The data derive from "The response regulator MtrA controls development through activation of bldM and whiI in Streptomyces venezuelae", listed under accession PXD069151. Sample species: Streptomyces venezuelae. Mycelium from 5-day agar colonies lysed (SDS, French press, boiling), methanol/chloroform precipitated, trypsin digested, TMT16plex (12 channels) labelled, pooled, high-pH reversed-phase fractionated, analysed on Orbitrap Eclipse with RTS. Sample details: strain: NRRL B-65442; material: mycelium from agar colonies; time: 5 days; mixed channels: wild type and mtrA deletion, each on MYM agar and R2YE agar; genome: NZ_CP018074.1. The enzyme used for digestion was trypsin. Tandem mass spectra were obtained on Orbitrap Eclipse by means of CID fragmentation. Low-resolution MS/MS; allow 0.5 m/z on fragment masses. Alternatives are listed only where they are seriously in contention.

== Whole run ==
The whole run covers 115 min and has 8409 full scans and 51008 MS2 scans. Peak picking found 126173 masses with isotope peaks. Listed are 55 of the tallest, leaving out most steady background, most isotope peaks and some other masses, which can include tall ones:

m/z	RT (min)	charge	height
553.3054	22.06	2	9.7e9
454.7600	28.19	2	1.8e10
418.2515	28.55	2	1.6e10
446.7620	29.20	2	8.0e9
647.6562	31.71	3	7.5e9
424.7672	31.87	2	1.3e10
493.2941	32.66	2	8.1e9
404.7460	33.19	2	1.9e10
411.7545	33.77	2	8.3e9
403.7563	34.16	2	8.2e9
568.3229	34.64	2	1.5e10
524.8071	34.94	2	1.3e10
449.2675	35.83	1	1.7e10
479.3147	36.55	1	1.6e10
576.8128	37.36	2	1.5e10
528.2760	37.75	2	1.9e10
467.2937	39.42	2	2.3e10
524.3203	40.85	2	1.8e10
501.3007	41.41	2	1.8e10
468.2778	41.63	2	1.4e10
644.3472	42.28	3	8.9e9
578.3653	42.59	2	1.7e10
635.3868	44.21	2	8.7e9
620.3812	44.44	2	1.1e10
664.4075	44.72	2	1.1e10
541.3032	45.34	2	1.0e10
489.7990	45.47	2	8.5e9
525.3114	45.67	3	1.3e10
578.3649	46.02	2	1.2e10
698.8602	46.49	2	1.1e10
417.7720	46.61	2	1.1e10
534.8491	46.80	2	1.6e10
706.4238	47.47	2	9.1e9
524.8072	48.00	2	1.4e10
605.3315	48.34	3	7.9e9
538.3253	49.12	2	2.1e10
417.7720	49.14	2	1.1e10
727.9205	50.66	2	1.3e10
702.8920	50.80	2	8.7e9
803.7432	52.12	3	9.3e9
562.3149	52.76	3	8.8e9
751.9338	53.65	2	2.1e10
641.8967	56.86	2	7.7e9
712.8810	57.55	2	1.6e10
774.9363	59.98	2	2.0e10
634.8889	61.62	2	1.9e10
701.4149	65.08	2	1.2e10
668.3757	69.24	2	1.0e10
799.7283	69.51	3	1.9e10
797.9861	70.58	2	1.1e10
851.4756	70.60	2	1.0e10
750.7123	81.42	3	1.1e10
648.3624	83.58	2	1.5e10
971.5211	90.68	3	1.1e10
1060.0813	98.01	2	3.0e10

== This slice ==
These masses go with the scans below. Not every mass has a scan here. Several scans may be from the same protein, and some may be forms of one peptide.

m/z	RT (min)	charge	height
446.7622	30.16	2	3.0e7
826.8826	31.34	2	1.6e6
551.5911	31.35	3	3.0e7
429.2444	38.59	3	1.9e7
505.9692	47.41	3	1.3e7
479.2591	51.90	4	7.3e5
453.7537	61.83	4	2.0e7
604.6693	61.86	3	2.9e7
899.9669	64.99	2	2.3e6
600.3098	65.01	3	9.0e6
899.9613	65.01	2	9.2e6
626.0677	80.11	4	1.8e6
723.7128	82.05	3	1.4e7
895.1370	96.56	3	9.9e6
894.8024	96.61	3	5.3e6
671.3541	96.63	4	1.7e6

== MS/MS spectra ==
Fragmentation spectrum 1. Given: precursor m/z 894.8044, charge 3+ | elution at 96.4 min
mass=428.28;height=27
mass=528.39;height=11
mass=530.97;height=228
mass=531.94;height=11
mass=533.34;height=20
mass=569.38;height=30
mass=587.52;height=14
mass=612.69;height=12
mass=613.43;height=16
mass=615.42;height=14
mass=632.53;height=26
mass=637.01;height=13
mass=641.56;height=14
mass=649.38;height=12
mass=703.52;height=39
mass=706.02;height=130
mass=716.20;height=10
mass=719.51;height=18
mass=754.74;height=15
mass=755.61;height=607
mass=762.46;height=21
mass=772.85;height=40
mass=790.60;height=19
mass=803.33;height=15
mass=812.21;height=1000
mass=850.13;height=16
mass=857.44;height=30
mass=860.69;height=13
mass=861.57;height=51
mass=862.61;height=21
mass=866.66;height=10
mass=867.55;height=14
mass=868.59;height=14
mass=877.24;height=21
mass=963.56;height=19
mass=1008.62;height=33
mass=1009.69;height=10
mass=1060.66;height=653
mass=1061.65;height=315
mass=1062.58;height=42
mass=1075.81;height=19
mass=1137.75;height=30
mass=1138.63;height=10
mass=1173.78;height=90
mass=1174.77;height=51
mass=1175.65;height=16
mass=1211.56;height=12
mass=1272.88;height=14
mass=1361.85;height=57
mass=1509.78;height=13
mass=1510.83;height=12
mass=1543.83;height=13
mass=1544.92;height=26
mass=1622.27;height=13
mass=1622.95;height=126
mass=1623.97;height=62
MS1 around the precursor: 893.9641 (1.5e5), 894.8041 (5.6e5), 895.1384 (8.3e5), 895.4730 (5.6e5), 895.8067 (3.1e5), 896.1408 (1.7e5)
Peak labels:
mz,ion
428.28,y(4)-H2O+
530.97,y(10)++
569.38,b(8)++
703.52,y(7)+
706.02,b(11)++
755.61,b(12)++
812.21,b(13)++
861.57,b(6)+
862.61,b(6)+ isotope
1008.62,b(7)+
1009.69,b(7)+ isotope
1060.66,y(10)+
1061.65,y(10)+ isotope
1137.75,b(8)+
1138.63,b(8)+ isotope
1173.78,y(11)+
1174.77,y(11)+ isotope
1622.95,b(13)+
1623.97,b(13)+ isotope
Sequences that fit:
#1 [TMTpro]-EDLAAGFESGEVLPPYGISIASR | highly likely

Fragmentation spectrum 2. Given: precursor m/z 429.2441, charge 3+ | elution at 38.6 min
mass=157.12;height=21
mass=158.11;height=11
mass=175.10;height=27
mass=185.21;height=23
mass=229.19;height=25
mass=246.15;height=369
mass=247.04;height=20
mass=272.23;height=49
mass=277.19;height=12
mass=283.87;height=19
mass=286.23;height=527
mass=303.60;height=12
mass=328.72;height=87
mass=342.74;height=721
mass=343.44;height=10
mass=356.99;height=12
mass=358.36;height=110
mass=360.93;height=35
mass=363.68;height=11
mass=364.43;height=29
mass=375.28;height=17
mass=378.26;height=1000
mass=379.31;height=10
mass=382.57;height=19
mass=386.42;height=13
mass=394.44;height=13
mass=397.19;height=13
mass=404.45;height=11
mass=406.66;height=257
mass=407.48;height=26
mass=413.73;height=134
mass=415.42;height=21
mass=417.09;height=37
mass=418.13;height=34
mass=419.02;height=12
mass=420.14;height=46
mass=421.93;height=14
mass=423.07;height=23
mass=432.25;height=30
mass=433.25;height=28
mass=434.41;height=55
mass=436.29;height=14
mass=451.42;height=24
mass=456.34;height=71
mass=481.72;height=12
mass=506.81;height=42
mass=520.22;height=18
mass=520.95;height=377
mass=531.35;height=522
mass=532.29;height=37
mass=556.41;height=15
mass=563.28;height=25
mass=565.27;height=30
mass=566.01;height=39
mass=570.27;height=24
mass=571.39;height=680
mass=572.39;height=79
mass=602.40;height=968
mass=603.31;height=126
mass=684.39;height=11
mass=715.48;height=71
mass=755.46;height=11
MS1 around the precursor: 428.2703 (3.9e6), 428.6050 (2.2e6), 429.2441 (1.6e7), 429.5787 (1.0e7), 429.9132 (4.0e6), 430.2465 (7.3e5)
Peak labels:
mz,ion
157.12,y(1)-H2O+
175.10,y(1)+
229.19,y(2)-NH3+
246.15,y(2)+
286.23,b(2)++
342.74,b(3)++
358.36,y(7)++
378.26,b(4)++
432.25,y(4)+
434.41,b(1)+
456.34,b(6)++
520.95,b(7)++
531.35,y(5)+
532.29,y(5)+ isotope
571.39,b(2)+
572.39,b(2)+ isotope
602.40,y(6)+
603.31,y(6)+ isotope
715.48,y(7)+
Sequences that fit:
#1 [TMTpro]-EHIAVGEAR | almost certain

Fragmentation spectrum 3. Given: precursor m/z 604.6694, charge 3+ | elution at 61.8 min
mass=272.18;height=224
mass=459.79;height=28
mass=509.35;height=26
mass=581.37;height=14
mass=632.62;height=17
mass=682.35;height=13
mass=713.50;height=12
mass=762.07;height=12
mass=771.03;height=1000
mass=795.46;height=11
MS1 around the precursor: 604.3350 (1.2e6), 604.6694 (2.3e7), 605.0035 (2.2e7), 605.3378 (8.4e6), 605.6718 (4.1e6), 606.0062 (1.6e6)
Peak labels:
mz,ion
272.18,y(2)+
459.79,b(7)++
509.35,b(8)++
682.35,y(6)+
771.03,b(13)++
795.46,y(7)+
Sequences that fit:
#1 [TMTpro]-DAGVTVAVLTGHDPR | highly likely

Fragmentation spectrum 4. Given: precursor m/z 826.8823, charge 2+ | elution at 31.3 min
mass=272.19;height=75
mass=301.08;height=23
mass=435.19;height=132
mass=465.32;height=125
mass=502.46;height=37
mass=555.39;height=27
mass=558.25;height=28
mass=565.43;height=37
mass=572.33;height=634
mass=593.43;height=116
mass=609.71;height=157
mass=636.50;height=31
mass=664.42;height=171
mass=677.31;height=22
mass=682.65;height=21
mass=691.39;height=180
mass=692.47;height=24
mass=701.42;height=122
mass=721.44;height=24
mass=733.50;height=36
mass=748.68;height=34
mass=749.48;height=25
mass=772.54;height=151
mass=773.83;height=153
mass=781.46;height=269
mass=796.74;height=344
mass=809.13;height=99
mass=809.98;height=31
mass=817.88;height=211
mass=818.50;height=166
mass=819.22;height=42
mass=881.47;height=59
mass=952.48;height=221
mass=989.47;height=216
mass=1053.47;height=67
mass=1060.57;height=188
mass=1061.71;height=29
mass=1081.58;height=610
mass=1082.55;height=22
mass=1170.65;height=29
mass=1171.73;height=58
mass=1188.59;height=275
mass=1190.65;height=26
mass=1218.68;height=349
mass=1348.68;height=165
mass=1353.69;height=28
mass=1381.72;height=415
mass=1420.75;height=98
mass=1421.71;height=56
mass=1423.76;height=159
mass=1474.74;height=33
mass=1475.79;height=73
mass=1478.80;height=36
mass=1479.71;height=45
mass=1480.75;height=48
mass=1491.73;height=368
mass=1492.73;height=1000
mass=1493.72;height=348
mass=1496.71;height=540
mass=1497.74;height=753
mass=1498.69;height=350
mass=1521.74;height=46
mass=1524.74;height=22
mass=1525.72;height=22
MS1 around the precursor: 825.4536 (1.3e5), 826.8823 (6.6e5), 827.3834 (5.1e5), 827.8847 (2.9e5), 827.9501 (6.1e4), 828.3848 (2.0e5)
Peak labels:
mz,ion
272.19,y(2)+
435.19,y(3)+
465.32,b(1)+
555.39,y(4)-NH3+
565.43,a(2)+
572.33,y(4)+
593.43,b(2)+
636.50,a(3)+
664.42,b(3)+
691.39,b(9)++
701.42,y(5)+
772.54,y(6)+
817.88,precursor-H2O++
881.47,b(5)+
952.48,b(6)+
989.47,y(8)+
1053.47,a(7)+
1060.57,y(9)+
1061.71,y(9)+ isotope
1081.58,b(7)+
1082.55,b(7)+ isotope
1170.65,y(10)-H2O+
1188.59,y(10)+
1190.65,a(8)+
1218.68,b(8)+
1353.69,a(9)+
1381.72,b(9)+
1478.80,b(10)+
Sequences that fit:
#1 [TMTpro]-C[Carbamidomethyl]QAC[Carbamidomethyl]GAEHYPR | almost certain

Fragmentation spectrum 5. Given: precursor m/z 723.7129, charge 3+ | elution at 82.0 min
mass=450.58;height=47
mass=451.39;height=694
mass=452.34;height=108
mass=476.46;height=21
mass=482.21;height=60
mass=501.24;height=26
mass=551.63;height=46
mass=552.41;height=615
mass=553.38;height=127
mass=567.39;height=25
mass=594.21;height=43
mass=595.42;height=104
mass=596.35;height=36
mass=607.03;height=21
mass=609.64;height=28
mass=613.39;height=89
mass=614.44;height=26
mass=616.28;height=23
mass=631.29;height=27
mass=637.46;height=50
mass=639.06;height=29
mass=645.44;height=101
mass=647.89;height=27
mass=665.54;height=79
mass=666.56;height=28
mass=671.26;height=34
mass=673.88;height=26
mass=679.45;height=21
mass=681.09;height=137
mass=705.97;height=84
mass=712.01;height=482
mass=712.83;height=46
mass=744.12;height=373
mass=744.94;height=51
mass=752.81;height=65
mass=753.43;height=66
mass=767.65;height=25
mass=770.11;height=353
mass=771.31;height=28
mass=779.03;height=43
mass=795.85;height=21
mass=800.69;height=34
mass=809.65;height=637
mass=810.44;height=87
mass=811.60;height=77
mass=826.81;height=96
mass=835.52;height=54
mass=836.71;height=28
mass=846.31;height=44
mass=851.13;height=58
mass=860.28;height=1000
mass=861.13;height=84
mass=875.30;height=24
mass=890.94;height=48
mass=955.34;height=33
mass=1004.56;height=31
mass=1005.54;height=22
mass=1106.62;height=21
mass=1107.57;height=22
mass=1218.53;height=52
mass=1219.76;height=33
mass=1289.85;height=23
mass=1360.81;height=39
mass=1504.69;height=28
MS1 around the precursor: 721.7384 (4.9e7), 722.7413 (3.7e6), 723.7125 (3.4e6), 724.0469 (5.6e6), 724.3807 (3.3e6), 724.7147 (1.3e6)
Peak labels:
mz,ion
451.39,y(1)+
452.34,y(1)+ isotope
476.46,y(7)++
552.41,y(2)+
553.38,y(2)+ isotope
595.42,b(5)-H2O+
613.39,b(5)+
614.44,b(5)+ isotope
645.44,b(11)++
647.89,y(10)++
665.54,y(3)+
666.56,y(3)+ isotope
681.09,b(12)++
744.12,b(14)-H2O++
770.11,y(12)-H2O++
779.03,y(12)++
809.65,y(5)+ or b(15)++
826.81,y(13)-H2O++
835.52,y(13)++
860.28,b(16)++
1004.56,b(8)+
1005.54,b(8)+ isotope
1218.53,b(10)+
1360.81,b(12)+
1504.69,b(14)+
Sequences that fit:
#1 ELEQIDFEDVAASGLTK[TMTpro] | almost certain

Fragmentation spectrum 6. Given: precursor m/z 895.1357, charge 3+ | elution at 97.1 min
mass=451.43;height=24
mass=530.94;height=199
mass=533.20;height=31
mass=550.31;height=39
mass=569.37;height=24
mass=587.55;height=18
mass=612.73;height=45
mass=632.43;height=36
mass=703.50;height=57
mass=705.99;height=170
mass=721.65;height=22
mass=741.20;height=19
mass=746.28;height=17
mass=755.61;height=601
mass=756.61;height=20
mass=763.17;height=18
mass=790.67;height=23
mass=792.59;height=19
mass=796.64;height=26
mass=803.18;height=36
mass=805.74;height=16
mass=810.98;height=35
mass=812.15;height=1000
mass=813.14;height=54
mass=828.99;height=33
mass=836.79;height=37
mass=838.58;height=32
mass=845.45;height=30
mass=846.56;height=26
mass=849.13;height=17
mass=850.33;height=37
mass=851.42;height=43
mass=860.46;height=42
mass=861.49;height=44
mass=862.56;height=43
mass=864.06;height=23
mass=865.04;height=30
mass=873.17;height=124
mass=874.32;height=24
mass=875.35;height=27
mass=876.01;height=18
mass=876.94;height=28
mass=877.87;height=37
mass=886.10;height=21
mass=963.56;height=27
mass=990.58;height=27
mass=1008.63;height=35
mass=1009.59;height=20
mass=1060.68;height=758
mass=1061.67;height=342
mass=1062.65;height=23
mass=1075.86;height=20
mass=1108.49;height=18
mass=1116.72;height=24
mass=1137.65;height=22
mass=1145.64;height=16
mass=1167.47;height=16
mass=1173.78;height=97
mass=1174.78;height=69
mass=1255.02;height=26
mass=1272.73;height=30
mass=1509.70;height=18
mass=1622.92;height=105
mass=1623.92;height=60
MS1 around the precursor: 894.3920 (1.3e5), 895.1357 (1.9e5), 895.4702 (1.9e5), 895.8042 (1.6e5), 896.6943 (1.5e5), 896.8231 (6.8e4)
Peak labels:
mz,ion
530.94,y(10)++
703.50,y(7)+
705.99,b(11)++
755.61,b(12)++
803.18,b(13)-H2O++
812.15,b(13)++
828.99,y(16)-H2O++
860.46,b(14)++
861.49,b(6)+
963.56,y(9)+
1008.63,b(7)+
1009.59,b(7)+ isotope
1060.68,y(10)+
1061.67,y(10)+ isotope
1075.86,b(18)++
1137.65,b(8)+
1173.78,y(11)+
1174.78,y(11)+ isotope
1272.73,y(12)+
1622.92,b(13)+
1623.92,b(13)+ isotope
Sequences that fit:
#1 [TMTpro]-EDLAAGFESGEVLPPYGISIASR with an M+1 precursor | highly likely

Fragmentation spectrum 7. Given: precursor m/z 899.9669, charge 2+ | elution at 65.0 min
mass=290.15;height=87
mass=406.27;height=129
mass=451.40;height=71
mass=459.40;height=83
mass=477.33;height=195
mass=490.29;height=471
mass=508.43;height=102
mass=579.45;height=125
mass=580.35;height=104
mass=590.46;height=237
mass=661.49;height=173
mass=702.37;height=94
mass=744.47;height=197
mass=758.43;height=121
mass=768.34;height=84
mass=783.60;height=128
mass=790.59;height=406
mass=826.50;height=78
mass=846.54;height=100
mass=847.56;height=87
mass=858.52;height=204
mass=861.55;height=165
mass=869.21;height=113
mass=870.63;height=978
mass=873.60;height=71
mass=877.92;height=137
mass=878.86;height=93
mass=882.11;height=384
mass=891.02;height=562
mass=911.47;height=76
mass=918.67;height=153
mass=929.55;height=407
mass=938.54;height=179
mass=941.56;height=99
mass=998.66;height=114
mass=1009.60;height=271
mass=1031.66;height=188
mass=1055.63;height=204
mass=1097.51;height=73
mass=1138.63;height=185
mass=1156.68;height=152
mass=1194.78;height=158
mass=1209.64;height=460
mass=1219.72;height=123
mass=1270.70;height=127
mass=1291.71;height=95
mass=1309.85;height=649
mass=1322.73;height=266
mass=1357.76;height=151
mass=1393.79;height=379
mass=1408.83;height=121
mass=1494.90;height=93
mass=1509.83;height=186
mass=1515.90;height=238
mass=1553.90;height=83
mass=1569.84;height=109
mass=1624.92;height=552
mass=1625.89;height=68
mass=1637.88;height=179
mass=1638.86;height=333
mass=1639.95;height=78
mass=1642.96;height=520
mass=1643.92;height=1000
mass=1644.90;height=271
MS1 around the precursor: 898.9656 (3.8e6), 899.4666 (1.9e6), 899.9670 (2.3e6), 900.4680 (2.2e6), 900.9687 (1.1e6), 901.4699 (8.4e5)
Peak labels:
mz,ion
290.15,y(2)+
406.27,b(1)+
459.40,b(2)-H2O+
477.33,b(2)+
490.29,y(4)+
590.46,b(3)+
661.49,b(4)+
768.34,y(6)+
790.59,b(5)+
861.55,b(6)+
891.02,precursor-H2O++
918.67,b(7)+
938.54,y(8)+
1009.60,y(9)+
1031.66,b(8)+
1138.63,y(10)+
1194.78,b(9)+
1209.64,y(11)+
1291.71,b(10)-H2O+
1309.85,b(10)+
1322.73,y(12)+
1393.79,y(13)+
1509.83,b(12)+
1624.92,b(13)+
1625.89,b(13)+ isotope
Sequences that fit:
#1 [TMTpro]-TALAEAGLYDAEDR | highly likely

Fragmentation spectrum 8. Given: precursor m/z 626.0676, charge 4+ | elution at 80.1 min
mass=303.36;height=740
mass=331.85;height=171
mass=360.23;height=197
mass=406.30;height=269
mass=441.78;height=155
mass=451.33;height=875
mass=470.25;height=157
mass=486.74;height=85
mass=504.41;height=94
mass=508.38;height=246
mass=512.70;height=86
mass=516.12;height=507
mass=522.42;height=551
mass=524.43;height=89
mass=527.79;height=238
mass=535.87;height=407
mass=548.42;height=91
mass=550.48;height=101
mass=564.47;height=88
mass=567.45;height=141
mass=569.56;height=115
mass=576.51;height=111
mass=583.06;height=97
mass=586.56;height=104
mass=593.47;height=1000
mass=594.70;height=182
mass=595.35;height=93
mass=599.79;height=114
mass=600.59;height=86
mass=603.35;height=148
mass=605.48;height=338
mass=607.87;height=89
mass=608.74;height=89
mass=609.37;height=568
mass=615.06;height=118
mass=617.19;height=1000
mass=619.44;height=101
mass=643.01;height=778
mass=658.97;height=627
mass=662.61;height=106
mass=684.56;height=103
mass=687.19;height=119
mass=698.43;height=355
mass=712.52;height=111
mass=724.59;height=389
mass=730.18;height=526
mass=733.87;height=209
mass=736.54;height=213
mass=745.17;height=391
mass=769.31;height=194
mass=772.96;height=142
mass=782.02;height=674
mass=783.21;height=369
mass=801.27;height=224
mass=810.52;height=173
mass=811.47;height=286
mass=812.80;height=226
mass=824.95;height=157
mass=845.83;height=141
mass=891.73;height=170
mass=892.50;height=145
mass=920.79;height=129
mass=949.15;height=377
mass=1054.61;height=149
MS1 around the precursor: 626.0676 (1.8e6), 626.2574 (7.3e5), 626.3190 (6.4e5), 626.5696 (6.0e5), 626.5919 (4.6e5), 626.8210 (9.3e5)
Peak labels:
mz,ion
303.36,y(3)++
331.85,y(4)++
360.23,y(5)++
406.30,b(1)+
441.78,y(6)++
451.33,y(1)+
508.38,y(2)+
535.87,y(8)++
593.47,y(9)++
605.48,y(3)+
643.01,y(10)++
658.97,b(8)++
698.43,b(3)+
724.59,y(11)++
745.17,b(10)++
782.02,y(12)++
810.52,b(11)++
811.47,b(4)+
949.15,b(14)++
1054.61,b(6)+
Sequences that fit:
#1 [TMTpro]-TYELQDYVDGMYGGPGK[TMTpro] | almost certain

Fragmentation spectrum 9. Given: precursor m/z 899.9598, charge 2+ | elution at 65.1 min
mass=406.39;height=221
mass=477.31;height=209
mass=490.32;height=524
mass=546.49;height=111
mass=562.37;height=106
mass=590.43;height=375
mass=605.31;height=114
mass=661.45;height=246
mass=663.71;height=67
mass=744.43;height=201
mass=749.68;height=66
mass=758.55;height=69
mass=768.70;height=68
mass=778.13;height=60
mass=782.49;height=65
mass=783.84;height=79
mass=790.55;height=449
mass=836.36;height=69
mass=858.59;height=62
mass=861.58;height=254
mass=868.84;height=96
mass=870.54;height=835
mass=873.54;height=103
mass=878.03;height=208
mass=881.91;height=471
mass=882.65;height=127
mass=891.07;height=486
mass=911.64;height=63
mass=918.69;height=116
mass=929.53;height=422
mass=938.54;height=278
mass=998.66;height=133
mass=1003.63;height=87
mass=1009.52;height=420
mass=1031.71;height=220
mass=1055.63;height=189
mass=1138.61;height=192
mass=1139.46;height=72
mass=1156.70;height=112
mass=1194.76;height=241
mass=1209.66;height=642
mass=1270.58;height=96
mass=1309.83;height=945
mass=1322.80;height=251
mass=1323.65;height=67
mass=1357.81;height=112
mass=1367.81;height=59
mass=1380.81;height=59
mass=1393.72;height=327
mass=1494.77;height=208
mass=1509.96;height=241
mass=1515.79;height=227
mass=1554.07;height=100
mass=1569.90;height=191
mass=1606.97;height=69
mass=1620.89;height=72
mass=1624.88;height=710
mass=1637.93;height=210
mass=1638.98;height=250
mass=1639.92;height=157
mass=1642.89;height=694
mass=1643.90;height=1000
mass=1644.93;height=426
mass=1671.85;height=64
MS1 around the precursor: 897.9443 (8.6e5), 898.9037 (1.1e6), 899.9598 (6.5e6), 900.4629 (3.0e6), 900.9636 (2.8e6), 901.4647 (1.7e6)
Same precursor as scan 7 and at about the same time. The peaks in common include that scan's b(13)+, y(4)+, y(8)+, y(9)+, y(10)+, y(11)+, y(12)+ and y(13)+.
Peak labels:
mz,ion
406.39,b(1)+
477.31,b(2)+
490.32,y(4)+
562.37,a(3)+
590.43,b(3)+
605.31,y(5)+
661.45,b(4)+
790.55,b(5)+
861.58,b(6)+
891.07,precursor-H2O++
918.69,b(7)+
938.54,y(8)+
1009.52,y(9)+
1031.71,b(8)+
1138.61,y(10)+
1139.46,y(10)+ isotope
1194.76,b(9)+
1209.66,y(11)+
1309.83,b(10)+
1322.80,y(12)+
1323.65,y(12)+ isotope
1380.81,b(11)+
1393.72,y(13)+
1509.96,b(12)+
1606.97,b(13)-H2O+
1624.88,b(13)+
Sequences that fit:
#1 [TMTpro]-TALAEAGLYDAEDR | almost certain

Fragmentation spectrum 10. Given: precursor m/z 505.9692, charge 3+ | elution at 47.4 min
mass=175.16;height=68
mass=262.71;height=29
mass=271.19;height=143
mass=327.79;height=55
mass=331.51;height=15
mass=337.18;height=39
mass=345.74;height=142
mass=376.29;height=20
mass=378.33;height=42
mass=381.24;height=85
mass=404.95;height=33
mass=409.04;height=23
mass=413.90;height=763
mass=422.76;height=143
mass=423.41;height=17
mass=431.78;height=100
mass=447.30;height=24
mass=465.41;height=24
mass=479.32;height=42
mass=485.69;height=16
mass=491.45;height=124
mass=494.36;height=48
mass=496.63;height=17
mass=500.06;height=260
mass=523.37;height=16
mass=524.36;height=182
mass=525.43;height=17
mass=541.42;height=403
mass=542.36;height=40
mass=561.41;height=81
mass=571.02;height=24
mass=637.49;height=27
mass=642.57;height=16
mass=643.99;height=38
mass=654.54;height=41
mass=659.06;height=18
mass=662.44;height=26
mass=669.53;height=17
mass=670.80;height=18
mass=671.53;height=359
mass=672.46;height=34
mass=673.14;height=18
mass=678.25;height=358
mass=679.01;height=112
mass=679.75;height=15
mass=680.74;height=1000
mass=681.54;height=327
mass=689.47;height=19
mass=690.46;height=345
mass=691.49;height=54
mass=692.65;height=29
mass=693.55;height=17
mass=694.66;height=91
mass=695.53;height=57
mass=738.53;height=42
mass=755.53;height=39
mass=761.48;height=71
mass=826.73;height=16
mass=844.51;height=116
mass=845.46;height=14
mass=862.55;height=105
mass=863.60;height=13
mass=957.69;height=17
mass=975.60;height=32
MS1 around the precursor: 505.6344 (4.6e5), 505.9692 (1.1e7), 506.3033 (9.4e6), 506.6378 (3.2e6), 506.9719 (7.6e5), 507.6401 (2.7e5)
Peak labels:
mz,ion
175.16,y(1)+
271.19,y(4)++
327.79,y(5)++
345.74,b(4)++
376.29,b(1)+
378.33,y(6)++
381.24,b(5)++ or y(10)+++
404.95,y(7)-H2O++
413.90,y(7)++
422.76,b(6)-H2O++
431.78,b(6)++
447.30,b(2)+
479.32,b(7)-H2O++
500.06,precursor-H2O+++
524.36,y(4)-NH3+
525.43,y(4)-NH3+ isotope
541.42,y(4)+
542.36,y(4)+ isotope
561.41,b(3)+
571.02,y(10)++
637.49,y(5)-NH3+
654.54,y(5)+
671.53,b(10)++
690.46,b(4)+
691.49,b(4)+ isotope
738.53,y(6)-NH3+
755.53,y(6)+
761.48,b(5)+
844.51,b(6)-H2O+
862.55,b(6)+
863.60,b(6)+ isotope
975.60,b(7)+
Sequences that fit:
#1 [TMTpro]-AANEATIPLRR | almost certain

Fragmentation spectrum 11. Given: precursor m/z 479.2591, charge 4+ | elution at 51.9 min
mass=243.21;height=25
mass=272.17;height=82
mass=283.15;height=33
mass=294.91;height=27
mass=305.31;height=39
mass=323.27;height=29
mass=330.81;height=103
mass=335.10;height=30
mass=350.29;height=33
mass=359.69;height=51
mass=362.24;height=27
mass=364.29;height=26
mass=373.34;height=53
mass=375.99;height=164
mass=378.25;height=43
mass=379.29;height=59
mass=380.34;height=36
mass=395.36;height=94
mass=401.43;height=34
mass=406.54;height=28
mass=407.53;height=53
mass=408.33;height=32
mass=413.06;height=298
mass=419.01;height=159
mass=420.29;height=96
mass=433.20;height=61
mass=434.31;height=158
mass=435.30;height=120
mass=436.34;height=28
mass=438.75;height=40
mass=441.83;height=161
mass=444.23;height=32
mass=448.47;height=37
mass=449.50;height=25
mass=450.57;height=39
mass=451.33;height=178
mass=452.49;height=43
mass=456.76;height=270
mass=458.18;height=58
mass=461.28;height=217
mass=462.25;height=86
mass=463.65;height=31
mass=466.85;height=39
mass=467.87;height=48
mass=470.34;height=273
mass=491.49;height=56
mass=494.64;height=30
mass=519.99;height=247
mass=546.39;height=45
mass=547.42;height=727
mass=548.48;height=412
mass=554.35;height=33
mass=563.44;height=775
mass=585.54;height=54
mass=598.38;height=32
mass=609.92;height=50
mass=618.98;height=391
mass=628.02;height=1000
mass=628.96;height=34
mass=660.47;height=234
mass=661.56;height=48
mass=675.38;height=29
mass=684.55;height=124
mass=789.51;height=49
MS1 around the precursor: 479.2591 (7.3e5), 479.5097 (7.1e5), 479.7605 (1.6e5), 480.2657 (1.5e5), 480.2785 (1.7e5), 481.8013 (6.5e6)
Peak labels:
mz,ion
375.99,y(10)+++
419.01,y(11)+++
434.31,b(1)+
441.83,y(7)++
456.76,y(12)+++
519.99,y(9)++
547.42,b(2)+
563.44,y(10)++
598.38,y(5)+
618.98,y(11)-H2O++
628.02,y(11)++
660.47,b(3)+
661.56,b(3)+ isotope
684.55,y(12)++
789.51,b(4)+
Sequences that fit:
#1 [TMTpro]-ELLESGVHFGHQTR | almost certain

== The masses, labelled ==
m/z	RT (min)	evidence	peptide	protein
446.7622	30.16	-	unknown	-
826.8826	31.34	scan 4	[TMTpro]-C[Carbamidomethyl]QAC[Carbamidomethyl]GAEHYPR	NAD(+) diphosphatase (A0A5P2B877)
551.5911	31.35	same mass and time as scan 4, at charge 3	[TMTpro]-C[Carbamidomethyl]QAC[Carbamidomethyl]GAEHYPR	NAD(+) diphosphatase (A0A5P2B877)
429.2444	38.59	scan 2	[TMTpro]-EHIAVGEAR	rpsB
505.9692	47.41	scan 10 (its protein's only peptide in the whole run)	[TMTpro]-AANEATIPLRR	Oxidoreductase (A0A5P2AXK7) (rests on one peptide)
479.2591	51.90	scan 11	[TMTpro]-ELLESGVHFGHQTR	rpsB
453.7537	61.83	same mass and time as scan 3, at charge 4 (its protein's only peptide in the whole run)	[TMTpro]-DAGVTVAVLTGHDPR	cobA (rests on one peptide)
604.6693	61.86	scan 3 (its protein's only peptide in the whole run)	[TMTpro]-DAGVTVAVLTGHDPR	cobA (rests on one peptide)
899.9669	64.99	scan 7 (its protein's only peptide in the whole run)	[TMTpro]-TALAEAGLYDAEDR	PaaI family thioesterase (A0A5P2B1P0) (rests on one peptide)
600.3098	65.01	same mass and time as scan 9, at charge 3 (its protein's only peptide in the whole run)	[TMTpro]-TALAEAGLYDAEDR	PaaI family thioesterase (A0A5P2B1P0) (rests on one peptide)
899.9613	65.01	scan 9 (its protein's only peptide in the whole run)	[TMTpro]-TALAEAGLYDAEDR	PaaI family thioesterase (A0A5P2B1P0) (rests on one peptide)
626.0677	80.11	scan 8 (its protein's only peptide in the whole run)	[TMTpro]-TYELQDYVDGMYGGPGK[TMTpro]	F5/8 type C domain-containing protein (A0A5P2B060) (rests on one peptide)
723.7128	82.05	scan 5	ELEQIDFEDVAASGLTK[TMTpro]	rpsB
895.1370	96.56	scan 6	[TMTpro]-EDLAAGFESGEVLPPYGISIASR with an M+1 precursor	NAD(+) diphosphatase (A0A5P2B877)
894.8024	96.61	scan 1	[TMTpro]-EDLAAGFESGEVLPPYGISIASR	NAD(+) diphosphatase (A0A5P2B877)
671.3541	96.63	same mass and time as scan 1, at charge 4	[TMTpro]-EDLAAGFESGEVLPPYGISIASR	NAD(+) diphosphatase (A0A5P2B877)

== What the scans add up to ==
- Scans 1, 4 and 6: 2 peptides of NAD(+) diphosphatase (DEJ46_13155, A0A5P2B877). These scans cover residues 165-175 and 279-301 of its 318 residues.
- Scans 2, 5 and 11: 3 peptides of Small ribosomal subunit protein uS2 (rpsB, A0A5P2CQV0). These scans cover residues 8-21, 116-132 and 170-178 of its 303 residues.